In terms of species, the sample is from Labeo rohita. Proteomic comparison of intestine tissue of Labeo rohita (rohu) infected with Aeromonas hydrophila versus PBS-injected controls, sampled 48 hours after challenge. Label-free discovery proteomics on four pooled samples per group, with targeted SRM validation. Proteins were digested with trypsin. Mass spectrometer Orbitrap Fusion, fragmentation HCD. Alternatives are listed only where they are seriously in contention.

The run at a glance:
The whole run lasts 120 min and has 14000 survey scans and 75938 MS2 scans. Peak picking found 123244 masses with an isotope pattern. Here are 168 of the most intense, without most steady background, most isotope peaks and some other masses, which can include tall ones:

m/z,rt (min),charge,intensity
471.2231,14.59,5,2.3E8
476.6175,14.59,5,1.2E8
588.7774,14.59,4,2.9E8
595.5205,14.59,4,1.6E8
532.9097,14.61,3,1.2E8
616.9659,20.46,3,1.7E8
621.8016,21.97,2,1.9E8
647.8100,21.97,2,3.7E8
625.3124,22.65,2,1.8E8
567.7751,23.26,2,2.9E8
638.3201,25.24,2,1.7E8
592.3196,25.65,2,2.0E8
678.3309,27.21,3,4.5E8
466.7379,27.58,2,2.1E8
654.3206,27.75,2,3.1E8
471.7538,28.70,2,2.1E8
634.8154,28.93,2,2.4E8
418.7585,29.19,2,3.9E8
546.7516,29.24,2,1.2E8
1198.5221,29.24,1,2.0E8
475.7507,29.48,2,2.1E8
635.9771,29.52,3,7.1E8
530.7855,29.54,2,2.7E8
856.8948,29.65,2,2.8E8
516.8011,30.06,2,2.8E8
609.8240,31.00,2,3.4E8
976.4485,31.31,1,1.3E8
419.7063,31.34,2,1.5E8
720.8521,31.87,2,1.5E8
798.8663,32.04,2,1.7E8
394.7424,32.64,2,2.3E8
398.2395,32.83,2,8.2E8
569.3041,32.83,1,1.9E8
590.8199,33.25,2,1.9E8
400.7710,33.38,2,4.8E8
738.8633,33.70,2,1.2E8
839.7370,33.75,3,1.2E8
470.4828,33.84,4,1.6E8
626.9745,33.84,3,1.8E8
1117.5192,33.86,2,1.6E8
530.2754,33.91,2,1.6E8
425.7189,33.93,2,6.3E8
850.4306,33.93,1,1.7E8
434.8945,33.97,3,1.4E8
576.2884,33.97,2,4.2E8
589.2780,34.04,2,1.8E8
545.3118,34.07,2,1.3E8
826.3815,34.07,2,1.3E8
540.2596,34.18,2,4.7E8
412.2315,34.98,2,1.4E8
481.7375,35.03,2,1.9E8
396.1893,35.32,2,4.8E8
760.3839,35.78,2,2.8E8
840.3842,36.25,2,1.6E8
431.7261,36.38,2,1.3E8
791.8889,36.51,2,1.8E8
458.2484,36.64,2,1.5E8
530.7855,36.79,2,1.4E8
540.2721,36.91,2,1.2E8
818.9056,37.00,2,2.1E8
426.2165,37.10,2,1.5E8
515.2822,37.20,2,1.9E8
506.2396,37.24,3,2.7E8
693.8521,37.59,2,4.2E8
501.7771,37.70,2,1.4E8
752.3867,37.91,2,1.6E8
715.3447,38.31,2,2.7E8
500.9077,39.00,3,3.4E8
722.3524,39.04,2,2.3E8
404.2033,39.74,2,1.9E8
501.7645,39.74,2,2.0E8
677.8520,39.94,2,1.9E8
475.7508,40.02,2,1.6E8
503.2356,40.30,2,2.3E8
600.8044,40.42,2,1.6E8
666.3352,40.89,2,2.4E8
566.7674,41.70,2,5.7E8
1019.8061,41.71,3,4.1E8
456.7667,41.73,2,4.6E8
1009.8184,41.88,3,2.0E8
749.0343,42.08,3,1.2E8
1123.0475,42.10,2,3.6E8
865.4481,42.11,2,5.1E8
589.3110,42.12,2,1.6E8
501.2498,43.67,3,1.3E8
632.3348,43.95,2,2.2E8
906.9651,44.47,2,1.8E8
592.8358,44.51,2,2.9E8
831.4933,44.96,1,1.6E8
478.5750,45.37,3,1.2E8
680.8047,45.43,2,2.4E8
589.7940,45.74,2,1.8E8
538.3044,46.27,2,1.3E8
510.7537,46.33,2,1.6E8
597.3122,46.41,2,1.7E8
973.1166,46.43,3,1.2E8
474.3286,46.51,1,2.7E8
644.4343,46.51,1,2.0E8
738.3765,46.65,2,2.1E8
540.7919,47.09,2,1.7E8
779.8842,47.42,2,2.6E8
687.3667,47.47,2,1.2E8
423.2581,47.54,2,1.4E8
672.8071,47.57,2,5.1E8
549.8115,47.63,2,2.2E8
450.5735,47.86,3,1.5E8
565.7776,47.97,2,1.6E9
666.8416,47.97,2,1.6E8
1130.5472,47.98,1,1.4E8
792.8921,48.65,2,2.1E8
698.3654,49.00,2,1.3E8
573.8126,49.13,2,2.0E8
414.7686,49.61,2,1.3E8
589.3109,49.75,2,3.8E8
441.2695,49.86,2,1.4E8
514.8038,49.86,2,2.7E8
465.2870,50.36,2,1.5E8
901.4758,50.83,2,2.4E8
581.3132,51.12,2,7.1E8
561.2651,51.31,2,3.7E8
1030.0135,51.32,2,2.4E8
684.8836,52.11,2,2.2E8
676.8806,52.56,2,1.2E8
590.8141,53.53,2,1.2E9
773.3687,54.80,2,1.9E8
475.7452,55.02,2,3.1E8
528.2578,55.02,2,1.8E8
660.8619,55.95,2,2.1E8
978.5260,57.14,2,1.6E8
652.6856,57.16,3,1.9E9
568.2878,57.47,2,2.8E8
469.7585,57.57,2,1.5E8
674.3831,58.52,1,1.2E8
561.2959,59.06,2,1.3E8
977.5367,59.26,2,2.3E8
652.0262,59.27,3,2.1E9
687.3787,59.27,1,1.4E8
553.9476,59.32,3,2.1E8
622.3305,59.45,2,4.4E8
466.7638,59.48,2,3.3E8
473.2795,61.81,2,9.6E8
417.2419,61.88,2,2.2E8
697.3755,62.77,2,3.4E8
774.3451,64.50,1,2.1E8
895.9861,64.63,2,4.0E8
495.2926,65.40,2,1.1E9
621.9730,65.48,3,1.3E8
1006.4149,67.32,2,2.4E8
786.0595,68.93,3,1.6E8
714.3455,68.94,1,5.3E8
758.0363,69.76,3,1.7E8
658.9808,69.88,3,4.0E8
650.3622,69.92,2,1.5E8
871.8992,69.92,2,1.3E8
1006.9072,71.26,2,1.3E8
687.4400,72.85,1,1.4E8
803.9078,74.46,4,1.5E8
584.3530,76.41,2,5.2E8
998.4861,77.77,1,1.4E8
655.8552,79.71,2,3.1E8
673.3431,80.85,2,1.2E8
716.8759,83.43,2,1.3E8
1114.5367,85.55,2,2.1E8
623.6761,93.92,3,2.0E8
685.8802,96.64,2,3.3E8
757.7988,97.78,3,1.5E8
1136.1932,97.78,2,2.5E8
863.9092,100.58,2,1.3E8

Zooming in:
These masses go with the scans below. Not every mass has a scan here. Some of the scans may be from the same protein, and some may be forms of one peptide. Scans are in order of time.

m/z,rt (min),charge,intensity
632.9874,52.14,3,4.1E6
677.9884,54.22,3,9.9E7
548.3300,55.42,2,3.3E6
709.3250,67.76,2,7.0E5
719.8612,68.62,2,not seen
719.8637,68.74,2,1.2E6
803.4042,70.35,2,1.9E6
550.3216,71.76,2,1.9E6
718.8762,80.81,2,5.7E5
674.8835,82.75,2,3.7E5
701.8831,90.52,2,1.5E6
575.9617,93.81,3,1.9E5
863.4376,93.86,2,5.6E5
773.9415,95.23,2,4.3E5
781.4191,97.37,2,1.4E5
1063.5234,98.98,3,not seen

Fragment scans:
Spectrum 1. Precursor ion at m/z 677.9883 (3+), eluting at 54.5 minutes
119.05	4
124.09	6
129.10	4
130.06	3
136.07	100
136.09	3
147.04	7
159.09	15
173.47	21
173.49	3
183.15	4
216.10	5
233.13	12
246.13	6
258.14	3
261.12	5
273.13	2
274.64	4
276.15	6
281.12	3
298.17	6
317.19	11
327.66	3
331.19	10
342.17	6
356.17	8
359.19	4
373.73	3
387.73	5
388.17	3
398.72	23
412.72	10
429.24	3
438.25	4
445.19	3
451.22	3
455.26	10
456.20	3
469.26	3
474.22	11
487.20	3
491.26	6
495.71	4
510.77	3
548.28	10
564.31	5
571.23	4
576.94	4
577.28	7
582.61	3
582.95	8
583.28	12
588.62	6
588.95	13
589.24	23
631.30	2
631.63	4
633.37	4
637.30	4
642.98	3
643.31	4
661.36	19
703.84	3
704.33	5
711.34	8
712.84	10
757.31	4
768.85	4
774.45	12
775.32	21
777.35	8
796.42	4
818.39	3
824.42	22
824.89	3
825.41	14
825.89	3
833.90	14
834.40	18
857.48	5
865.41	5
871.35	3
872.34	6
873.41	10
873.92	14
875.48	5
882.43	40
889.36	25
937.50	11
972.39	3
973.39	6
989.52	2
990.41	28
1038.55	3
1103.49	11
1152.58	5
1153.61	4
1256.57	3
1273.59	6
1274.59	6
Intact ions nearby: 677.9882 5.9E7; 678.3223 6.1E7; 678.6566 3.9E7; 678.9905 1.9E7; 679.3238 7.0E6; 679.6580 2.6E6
Fragment matches: -
Proposed sequence: unassigned

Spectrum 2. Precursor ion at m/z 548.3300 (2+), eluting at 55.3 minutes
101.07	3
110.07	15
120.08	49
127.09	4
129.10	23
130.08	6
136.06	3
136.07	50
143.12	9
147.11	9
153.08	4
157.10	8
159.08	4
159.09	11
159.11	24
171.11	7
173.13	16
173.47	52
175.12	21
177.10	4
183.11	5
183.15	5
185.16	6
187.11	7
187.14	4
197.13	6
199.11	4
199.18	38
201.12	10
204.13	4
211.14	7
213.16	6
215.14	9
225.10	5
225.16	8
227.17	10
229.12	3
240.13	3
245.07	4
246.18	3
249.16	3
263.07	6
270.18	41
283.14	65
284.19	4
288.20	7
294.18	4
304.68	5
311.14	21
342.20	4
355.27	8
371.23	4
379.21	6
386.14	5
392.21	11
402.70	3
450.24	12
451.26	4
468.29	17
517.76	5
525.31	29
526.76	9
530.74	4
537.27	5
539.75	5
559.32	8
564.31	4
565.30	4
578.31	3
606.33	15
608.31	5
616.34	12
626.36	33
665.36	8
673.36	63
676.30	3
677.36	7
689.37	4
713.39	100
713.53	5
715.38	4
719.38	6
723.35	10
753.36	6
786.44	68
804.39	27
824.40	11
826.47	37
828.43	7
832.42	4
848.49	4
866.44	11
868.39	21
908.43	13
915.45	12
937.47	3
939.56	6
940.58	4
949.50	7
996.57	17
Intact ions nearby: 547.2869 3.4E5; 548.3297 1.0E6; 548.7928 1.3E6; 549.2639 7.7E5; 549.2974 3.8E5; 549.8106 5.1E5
Fragment matches:
175.12 → y1 +R
371.23 → y3 +PV
468.29 → y4 +P
525.31 → y5 +G
626.36 → y6 +T
713.39 → y7 +S
826.47 → y8 +L
939.56 → y9 +L
996.57 → y10 +G
157.10 → b2 +VG
270.18 → b3 +L
451.26 → y4-NH3
304.68 → y6-H2O++
129.10 → a2
284.19 → int GLL
294.18 → int PPV
Proposed sequence: VGLLSTGPPVR
Probability correct: 0.99
Protein: aminomethyltransferase (H4Q32_007278, A0ABQ8MFI8)
Further peaks fit a co-eluting peptide: LIDM[Oxidation]GVAGFR (2+), giving b2 227.17, b3 342.20, y3 379.21, y4 450.24, y6 606.33, y7 753.36, y8 868.39

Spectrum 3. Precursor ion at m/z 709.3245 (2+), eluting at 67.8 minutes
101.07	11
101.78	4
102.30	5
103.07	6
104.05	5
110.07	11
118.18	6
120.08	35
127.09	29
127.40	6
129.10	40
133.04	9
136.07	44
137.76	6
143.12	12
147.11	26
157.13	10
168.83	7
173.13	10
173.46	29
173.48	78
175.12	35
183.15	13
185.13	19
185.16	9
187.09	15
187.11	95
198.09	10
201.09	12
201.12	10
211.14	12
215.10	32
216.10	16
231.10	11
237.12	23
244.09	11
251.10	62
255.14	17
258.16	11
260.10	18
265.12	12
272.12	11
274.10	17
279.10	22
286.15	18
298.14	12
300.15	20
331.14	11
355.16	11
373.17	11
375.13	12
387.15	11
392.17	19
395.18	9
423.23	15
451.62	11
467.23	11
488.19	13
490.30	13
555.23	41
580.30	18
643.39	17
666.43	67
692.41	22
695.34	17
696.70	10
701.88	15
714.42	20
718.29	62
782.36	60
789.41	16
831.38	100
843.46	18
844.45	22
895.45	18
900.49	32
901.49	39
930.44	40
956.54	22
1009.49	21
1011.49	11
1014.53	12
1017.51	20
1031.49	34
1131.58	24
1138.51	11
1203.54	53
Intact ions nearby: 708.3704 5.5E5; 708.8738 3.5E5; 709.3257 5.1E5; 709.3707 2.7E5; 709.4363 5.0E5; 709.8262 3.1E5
Fragment matches:
175.12 → y1 +R
392.17 → y3 +GC[Carbamidomethyl]
555.23 → y4 +Y
718.29 → y5 +Y
831.38 → y6 +L
930.44 → y7 +V
1031.49 → y8 +T
1203.54 → y10 +GD
215.10 → b2 +DV
272.12 → b3 +G
387.15 → b4 +D
488.19 → b5 +T
187.11 → a2
274.10 → int GDT
373.17 → int VGDT
133.04 → immonium C(cam)
136.07 → immonium Y
Proposed sequence: DVGDTVLYYGC[Carbamidomethyl]R
Probability correct: 0.99
Protein: NADPH--cytochrome P450 reductase (POR, A0A498LF62)

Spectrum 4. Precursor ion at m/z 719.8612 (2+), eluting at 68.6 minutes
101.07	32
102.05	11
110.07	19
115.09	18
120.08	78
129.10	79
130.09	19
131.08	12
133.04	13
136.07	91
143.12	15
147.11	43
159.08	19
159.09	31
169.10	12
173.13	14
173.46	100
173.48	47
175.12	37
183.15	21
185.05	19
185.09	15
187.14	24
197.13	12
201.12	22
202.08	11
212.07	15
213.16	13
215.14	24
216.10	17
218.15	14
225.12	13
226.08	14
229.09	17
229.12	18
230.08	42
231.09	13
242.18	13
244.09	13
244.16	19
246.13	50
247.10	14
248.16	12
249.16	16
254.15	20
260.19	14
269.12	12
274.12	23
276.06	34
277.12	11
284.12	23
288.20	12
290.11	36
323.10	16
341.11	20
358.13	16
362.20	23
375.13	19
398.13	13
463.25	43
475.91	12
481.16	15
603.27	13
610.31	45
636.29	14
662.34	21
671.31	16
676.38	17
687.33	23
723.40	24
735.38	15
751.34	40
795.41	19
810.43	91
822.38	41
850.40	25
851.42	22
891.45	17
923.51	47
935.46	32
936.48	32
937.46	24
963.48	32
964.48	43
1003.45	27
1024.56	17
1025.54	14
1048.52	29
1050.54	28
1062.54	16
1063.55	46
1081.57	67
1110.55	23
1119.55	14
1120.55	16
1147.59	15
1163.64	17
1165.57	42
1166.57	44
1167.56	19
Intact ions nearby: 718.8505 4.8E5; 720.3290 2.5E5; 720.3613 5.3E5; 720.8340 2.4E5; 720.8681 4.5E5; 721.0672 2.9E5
Fragment matches:
147.11 → y1 +K
248.16 → y2 +T
362.20 → y3 +N
463.25 → y4 +T
610.31 → y5 +F
723.40 → y6 +L
810.43 → y7 +S
923.51 → y8 +L
1024.56 → y9 +T
1081.57 → y10 +G
662.34 → y12++ +NQ
230.08 → b2 +DN
358.13 → b3 +Q
129.10 → y1-H2O
130.09 → y1-NH3
212.07 → b2-H2O
341.11 → b3-NH3
398.13 → b4-NH3
202.08 → a2
101.07 → immonium Q
120.08 → immonium F
Proposed sequence: DNQGTLSLFTNTK
Probability correct: 0.99
Protein: aminomethyltransferase (H4Q32_007278, A0ABQ8MFI8)

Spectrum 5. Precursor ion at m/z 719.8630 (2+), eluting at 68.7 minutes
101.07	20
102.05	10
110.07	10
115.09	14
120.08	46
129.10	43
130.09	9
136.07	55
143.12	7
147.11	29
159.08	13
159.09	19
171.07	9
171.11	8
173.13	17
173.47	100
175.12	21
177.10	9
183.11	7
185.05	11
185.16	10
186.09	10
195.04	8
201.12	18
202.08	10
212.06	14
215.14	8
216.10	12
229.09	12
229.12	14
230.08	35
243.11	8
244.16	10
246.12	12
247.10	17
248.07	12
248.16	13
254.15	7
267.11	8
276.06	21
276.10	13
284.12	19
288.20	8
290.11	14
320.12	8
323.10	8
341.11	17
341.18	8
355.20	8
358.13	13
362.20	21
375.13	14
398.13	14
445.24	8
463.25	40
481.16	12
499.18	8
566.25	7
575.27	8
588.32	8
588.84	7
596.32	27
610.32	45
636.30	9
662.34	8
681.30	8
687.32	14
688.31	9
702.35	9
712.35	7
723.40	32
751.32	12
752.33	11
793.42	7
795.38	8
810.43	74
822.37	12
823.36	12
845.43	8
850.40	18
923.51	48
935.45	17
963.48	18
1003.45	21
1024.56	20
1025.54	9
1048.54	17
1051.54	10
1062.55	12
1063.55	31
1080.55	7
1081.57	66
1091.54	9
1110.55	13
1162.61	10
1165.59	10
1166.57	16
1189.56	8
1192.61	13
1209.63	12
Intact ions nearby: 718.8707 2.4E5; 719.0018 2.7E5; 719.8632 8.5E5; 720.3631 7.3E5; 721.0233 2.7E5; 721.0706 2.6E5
Same precursor as scan 4 and at about the same time. Shared peaks include that scan's y4, y5, y6, y7, y8, y9, y10 and y12++.
Fragment matches:
147.11 → y1 +K
248.16 → y2 +T
362.20 → y3 +N
463.25 → y4 +T
610.32 → y5 +F
723.40 → y6 +L
810.43 → y7 +S
923.51 → y8 +L
1024.56 → y9 +T
1081.57 → y10 +G
1209.63 → y11 +Q
662.34 → y12++ +N
230.08 → b2 +DN
358.13 → b3 +Q
129.10 → y1-H2O
130.09 → y1-NH3
445.24 → y4-H2O
1192.61 → y11-NH3
596.32 → y11-H2O++
212.06 → b2-H2O
341.11 → b3-NH3
398.13 → b4-NH3
499.18 → b5-NH3
202.08 → a2
101.07 → immonium Q
120.08 → immonium F
Proposed sequence: DNQGTLSLFTNTK
Probability correct: 0.99
Protein: aminomethyltransferase (H4Q32_007278, A0ABQ8MFI8)

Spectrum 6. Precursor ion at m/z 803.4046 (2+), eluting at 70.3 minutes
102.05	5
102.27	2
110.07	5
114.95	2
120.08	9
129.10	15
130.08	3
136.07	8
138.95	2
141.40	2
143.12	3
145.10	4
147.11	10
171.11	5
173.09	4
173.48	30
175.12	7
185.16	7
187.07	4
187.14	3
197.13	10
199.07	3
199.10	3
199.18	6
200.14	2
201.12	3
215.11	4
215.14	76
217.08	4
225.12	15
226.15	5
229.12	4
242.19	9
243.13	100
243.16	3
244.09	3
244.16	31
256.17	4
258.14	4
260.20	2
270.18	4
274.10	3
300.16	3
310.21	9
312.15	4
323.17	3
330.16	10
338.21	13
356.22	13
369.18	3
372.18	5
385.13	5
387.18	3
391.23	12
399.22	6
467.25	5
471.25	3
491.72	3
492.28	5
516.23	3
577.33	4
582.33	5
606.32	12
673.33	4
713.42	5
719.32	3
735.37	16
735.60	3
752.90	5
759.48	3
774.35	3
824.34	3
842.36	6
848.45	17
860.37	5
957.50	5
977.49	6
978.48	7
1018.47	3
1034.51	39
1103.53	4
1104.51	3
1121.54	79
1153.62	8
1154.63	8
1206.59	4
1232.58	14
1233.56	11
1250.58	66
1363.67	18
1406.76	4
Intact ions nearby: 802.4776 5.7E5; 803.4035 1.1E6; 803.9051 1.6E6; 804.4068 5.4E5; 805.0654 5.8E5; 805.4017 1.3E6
Fragment matches:
147.11 → y1 +K
244.16 → y2 +P
391.23 → y3 +F
492.28 → y4 +T
606.32 → y5 +N
735.37 → y6 +E
848.45 → y7 +L
977.49 → y8 +E
1034.51 → y9 +G
1121.54 → y10 +S
1250.58 → y11 +E
1363.67 → y12 +I
243.13 → b2 +EL
356.22 → b3 +I
129.10 → y1-H2O
130.08 → y1-NH3
226.15 → y2-H2O
1103.53 → y10-H2O
1104.51 → y10-NH3
1232.58 → y11-H2O
1233.56 → y11-NH3
673.33 → y12-H2O++
225.12 → b2-H2O
338.21 → b3-H2O
467.25 → b4-H2O
102.05 → a1
215.14 → a2
187.07 → int GE
199.07 → int ES-H2O
217.08 → int ES
274.10 → int ESG
300.16 → int GEL
312.15 → int IES-H2O
330.16 → int IES
372.18 → int ELE
120.08 → immonium F
Proposed sequence: ELIESGELENTFPK
Probability correct: 0.99
Protein: Glutaredoxin-3 (ROHU_012058, A0A498LFT5)

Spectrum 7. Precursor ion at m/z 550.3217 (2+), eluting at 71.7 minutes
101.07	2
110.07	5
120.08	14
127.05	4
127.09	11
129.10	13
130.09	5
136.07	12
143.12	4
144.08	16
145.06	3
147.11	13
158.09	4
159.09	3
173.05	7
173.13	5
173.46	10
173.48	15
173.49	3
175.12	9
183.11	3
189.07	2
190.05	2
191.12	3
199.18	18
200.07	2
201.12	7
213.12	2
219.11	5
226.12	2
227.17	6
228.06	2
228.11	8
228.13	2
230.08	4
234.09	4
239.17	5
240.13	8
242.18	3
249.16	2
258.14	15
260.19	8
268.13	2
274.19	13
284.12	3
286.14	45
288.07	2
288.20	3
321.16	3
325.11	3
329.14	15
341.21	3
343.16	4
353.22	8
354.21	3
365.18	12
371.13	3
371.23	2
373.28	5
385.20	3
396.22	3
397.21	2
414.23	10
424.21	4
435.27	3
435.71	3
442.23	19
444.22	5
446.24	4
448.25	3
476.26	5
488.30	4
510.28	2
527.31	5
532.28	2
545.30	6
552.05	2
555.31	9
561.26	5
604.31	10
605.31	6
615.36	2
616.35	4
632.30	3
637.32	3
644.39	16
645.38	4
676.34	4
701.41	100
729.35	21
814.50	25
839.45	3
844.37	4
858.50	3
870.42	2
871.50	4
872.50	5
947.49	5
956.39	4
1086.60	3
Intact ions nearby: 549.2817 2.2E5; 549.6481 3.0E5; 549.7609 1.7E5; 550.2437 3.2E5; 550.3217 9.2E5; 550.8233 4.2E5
Fragment matches:
147.11 → y1 +K
260.19 → y2 +I
373.28 → y3 +I
488.30 → y4 +D
644.39 → y6 +GV
701.41 → y7 +G
814.50 → y8 +I
173.05 → b2 +GD
286.14 → b3 +L
129.10 → y1-H2O
130.09 → y1-NH3
242.18 → y2-H2O
268.13 → b3-H2O
145.06 → a2
258.14 → a3
228.13 → int IGG
329.14 → int GGVD
385.20 → int GVDI
Proposed sequence: GDLIGGVDIIK
Probability correct: 0.99
Protein: Glutaredoxin-3 (ROHU_012058, A0A498LFT5)

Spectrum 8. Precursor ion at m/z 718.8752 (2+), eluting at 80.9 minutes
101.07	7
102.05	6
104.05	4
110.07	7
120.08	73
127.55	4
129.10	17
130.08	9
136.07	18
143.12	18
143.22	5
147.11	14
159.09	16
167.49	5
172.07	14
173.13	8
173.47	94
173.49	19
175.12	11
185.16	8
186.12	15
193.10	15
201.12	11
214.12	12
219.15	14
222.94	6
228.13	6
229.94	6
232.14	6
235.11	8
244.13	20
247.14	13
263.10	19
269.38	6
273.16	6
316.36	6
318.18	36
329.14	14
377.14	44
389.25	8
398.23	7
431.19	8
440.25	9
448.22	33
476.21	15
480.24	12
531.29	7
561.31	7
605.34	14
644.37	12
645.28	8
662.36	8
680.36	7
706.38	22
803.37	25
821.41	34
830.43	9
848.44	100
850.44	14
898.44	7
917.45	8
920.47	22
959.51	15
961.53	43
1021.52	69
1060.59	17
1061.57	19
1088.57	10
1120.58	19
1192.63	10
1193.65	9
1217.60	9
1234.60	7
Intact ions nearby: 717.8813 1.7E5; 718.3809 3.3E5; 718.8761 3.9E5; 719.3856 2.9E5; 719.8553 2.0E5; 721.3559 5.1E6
Fragment matches:
147.11 → y1 +K
480.24 → y4 +AFD
680.36 → y6 +SL
848.44 → y8 +PA
961.53 → y9 +L
1060.59 → y10 +V
263.10 → b2 +FD
377.14 → b3 +N
476.21 → b4 +V
129.10 → y1-H2O
130.08 → y1-NH3
244.13 → y2-H2O
830.43 → y8-H2O
235.11 → a2
448.22 → a4
329.14 → int DNV
440.25 → int PASLA
120.08 → immonium F
Proposed sequence: FDNVLPASLAFDK
Probability correct: 0.99
Protein: Ubiquitin-like modifier-activating enzyme ATG7 (ROHU_016594, A0A498NJK5)

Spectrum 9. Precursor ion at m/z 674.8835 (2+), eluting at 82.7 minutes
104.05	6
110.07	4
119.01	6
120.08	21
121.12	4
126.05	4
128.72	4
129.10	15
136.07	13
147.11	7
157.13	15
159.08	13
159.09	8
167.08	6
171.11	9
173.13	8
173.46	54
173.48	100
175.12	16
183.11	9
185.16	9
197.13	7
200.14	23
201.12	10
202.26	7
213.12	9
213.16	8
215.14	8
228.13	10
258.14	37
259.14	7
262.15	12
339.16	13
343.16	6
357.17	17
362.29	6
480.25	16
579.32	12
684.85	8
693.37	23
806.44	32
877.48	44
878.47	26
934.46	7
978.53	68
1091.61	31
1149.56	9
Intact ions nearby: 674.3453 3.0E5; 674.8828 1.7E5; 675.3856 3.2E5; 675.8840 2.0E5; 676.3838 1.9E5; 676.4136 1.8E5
Fragment matches:
175.12 → y1 +R
262.15 → y2 +S
480.25 → y4 +AF
579.32 → y5 +V
693.37 → y6 +N
806.44 → y7 +L
877.48 → y8 +A
978.53 → y9 +T
1091.61 → y10 +L
159.08 → b2 +TG
258.14 → b3 +V
171.11 → int VA
185.16 → int VL-CO
197.13 → int LT-H2O
200.14 → int LN-CO
213.16 → int VL
215.14 → int LT
228.13 → int LN
120.08 → immonium F
Proposed sequence: TGVLTALNVAFSR
Probability correct: 0.99
Protein: NADPH--cytochrome P450 reductase (POR, A0A498LF62)

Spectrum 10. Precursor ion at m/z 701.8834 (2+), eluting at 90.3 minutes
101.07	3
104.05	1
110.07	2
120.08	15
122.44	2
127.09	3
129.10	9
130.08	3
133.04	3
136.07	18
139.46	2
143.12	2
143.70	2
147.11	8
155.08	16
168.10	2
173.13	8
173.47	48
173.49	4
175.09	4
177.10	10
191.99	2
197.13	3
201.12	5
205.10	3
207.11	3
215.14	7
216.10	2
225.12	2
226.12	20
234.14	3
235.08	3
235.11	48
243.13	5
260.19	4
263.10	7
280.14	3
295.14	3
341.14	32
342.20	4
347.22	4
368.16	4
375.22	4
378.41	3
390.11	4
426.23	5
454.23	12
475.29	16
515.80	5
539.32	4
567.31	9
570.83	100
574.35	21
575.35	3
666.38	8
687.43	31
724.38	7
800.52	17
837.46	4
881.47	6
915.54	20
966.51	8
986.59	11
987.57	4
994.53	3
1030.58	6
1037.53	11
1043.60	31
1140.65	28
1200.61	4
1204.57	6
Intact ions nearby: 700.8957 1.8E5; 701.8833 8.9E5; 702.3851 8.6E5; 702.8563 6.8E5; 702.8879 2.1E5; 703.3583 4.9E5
Fragment matches:
147.11 → y1 +K
260.19 → y2 +I
475.29 → y4 +SQ
574.35 → y5 +V
687.43 → y6 +I
800.52 → y7 +I
915.54 → y8 +D
986.59 → y9 +A
1043.60 → y10 +G
1140.65 → y11 +P
570.83 → y11++
263.10 → b2 +DF
129.10 → y1-H2O
130.08 → y1-NH3
235.11 → a2
127.09 → int PG-CO
155.08 → int PG
216.10 → int SQ
226.12 → int PGA
341.14 → int PGAD
342.20 → int DII
454.23 → int PGADI
567.31 → int PGADII
101.07 → immonium Q
120.08 → immonium F
Proposed sequence: DFPGADIIVSQIK
Probability correct: 0.99
Protein: aminomethyltransferase (H4Q32_007278, A0ABQ8MFI8)
Further peaks fit a co-eluting peptide: GFYAELYDVISK (2+), giving b2 205.10, y2 234.14, y3 347.22, b3 368.16, y6 724.38, y7 837.46, y8 966.51, y10 1200.61

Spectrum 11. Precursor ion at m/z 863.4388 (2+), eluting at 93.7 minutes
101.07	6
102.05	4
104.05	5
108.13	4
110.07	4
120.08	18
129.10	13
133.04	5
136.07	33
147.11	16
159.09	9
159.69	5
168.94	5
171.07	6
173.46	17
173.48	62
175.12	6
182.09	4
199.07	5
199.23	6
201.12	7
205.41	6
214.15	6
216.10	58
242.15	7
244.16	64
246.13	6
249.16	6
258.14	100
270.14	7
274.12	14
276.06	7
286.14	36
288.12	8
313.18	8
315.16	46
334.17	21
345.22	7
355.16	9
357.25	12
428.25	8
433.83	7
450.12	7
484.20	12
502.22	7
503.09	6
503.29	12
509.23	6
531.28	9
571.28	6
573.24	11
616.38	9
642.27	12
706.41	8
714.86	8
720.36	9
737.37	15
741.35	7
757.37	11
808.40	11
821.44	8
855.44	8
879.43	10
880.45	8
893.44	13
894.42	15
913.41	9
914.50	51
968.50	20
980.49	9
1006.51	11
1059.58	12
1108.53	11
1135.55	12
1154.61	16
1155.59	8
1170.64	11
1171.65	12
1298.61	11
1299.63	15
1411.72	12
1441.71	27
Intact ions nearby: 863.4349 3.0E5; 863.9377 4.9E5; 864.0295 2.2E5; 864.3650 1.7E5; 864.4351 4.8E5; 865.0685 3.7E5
Fragment matches:
147.11 → y1 +K
244.16 → y2 +P
531.28 → y5 +ATD
893.44 → y8 +AQY
1006.51 → y9 +L
1135.55 → y10 +E
1298.61 → y11 +Y
216.10 → b2 +TN
315.16 → b3 +V
428.25 → b4 +L
129.10 → y1-H2O
199.07 → b2-NH3
288.12 → int ATD
313.18 → int LAQ
101.07 → immonium Q
102.05 → immonium E
136.07 → immonium Y
Proposed sequence: TNVLYELAQYATDPK
Probability correct: 0.99
Protein: NADPH--cytochrome P450 reductase (POR, A0A498LF62)

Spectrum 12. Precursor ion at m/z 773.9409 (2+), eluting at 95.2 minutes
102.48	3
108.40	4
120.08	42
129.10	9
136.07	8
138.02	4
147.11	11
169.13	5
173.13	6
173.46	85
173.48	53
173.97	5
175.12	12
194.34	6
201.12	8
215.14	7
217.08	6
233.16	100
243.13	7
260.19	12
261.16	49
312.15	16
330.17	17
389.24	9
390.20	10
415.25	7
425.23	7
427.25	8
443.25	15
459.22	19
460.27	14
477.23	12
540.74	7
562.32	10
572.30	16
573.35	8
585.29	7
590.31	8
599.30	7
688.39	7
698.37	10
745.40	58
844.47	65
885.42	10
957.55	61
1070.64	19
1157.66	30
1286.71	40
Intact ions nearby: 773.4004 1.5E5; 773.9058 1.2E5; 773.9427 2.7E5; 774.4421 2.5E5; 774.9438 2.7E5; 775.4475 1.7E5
Fragment matches:
147.11 → y1 +K
260.19 → y2 +L
389.24 → y3 +E
460.27 → y4 +A
573.35 → y5 +I
688.39 → y6 +D
745.40 → y7 +G
844.47 → y8 +V
957.55 → y9 +I
1070.64 → y10 +L
1157.66 → y11 +S
1286.71 → y12 +E
261.16 → b2 +FI
390.20 → b3 +E
477.23 → b4 +S
590.31 → b5 +L
129.10 → y1-H2O
443.25 → y4-NH3
459.22 → b4-H2O
572.30 → b5-H2O
233.16 → a2
562.32 → a5
173.13 → int SL-CO
201.12 → int SL
215.14 → int IE-CO
217.08 → int ES
243.13 → int IE
312.15 → int IES-H2O
330.17 → int IES
427.25 → int IAEL
120.08 → immonium F
Proposed sequence: FIESLIVGDIAELK
Probability correct: 0.99
Protein: aminomethyltransferase (H4Q32_007278, A0ABQ8MFI8)

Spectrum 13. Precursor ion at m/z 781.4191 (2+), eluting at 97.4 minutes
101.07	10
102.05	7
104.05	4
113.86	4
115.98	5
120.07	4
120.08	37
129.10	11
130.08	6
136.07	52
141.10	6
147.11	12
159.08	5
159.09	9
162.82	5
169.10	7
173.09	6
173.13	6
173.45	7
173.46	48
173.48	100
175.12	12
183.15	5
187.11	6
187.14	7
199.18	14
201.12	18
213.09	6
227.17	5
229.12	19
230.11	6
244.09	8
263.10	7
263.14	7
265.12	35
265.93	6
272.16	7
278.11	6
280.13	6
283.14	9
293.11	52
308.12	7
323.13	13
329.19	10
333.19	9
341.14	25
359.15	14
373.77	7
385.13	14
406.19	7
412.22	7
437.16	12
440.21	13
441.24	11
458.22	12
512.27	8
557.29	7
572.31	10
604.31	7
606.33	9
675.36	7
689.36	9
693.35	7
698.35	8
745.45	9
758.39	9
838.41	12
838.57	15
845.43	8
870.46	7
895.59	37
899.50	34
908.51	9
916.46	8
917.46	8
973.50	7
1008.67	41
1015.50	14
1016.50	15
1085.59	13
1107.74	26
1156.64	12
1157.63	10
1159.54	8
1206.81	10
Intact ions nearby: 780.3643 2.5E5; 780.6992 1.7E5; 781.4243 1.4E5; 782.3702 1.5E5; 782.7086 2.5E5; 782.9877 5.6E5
Fragment matches:
147.11 → y1 +K
441.24 → y3 +FF
899.50 → y7
1085.59 → y9 +SV
1156.64 → y10 +A
293.11 → b2 +YE
406.19 → b3 +I
129.10 → y1-H2O
130.08 → y1-NH3
265.12 → a2
102.05 → immonium E
120.08 → immonium F
136.07 → immonium Y
Proposed sequence: YEIASVPTFLFFK
Probability correct: 0.99
Protein: Glutaredoxin-3 (ROHU_012058, A0A498LFT5)

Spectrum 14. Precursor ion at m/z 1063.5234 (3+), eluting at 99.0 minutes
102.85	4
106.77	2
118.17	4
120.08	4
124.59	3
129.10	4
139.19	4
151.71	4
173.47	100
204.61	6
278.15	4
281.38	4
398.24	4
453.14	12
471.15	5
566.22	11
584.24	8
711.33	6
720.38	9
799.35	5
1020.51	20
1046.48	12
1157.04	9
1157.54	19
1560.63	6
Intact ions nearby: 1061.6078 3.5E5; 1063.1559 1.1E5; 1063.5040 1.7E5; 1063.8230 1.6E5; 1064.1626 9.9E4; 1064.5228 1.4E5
Fragment matches: -
Proposed sequence: none found

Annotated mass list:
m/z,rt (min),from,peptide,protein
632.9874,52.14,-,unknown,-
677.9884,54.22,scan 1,unknown,-
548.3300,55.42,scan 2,VGLLSTGPPVR,aminomethyltransferase (A0ABQ8MFI8)
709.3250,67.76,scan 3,DVGDTVLYYGC[Carbamidomethyl]R,POR
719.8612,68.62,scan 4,DNQGTLSLFTNTK,aminomethyltransferase (A0ABQ8MFI8)
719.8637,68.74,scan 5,DNQGTLSLFTNTK,aminomethyltransferase (A0ABQ8MFI8)
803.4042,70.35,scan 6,ELIESGELENTFPK,Glutaredoxin-3 (A0A498LFT5)
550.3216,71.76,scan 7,GDLIGGVDIIK,Glutaredoxin-3 (A0A498LFT5)
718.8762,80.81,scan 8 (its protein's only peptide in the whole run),FDNVLPASLAFDK,Ubiquitin-like modifier-activating enzyme ATG7 (A0A498NJK5) (rests on one peptide)
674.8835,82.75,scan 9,TGVLTALNVAFSR,POR
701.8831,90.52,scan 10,DFPGADIIVSQIK,aminomethyltransferase (A0ABQ8MFI8)
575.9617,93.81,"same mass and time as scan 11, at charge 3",TNVLYELAQYATDPK,POR
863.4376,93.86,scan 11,TNVLYELAQYATDPK,POR
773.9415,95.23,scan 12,FIESLIVGDIAELK,aminomethyltransferase (A0ABQ8MFI8)
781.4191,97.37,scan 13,YEIASVPTFLFFK,Glutaredoxin-3 (A0A498LFT5)
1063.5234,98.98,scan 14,unknown,-

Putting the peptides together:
- Scans 2, 4, 5, 10 and 12: 4 peptides of aminomethyltransferase (H4Q32_007278, A0ABQ8MFI8). These scans cover residues 74-100, 262-274 and 282-292 of its 829 residues.
- Scans 3, 9 and 11: 3 peptides of NADPH--cytochrome P450 reductase (POR, A0A498LF62). These scans cover residues 335-349, 507-518 and 536-548 of its 629 residues.
- Scans 6, 7 and 13: 3 peptides of Glutaredoxin-3 (ROHU_012058, A0A498LFT5). These scans cover residues 59-71, 197-210 and 288-298 of its 1437 residues.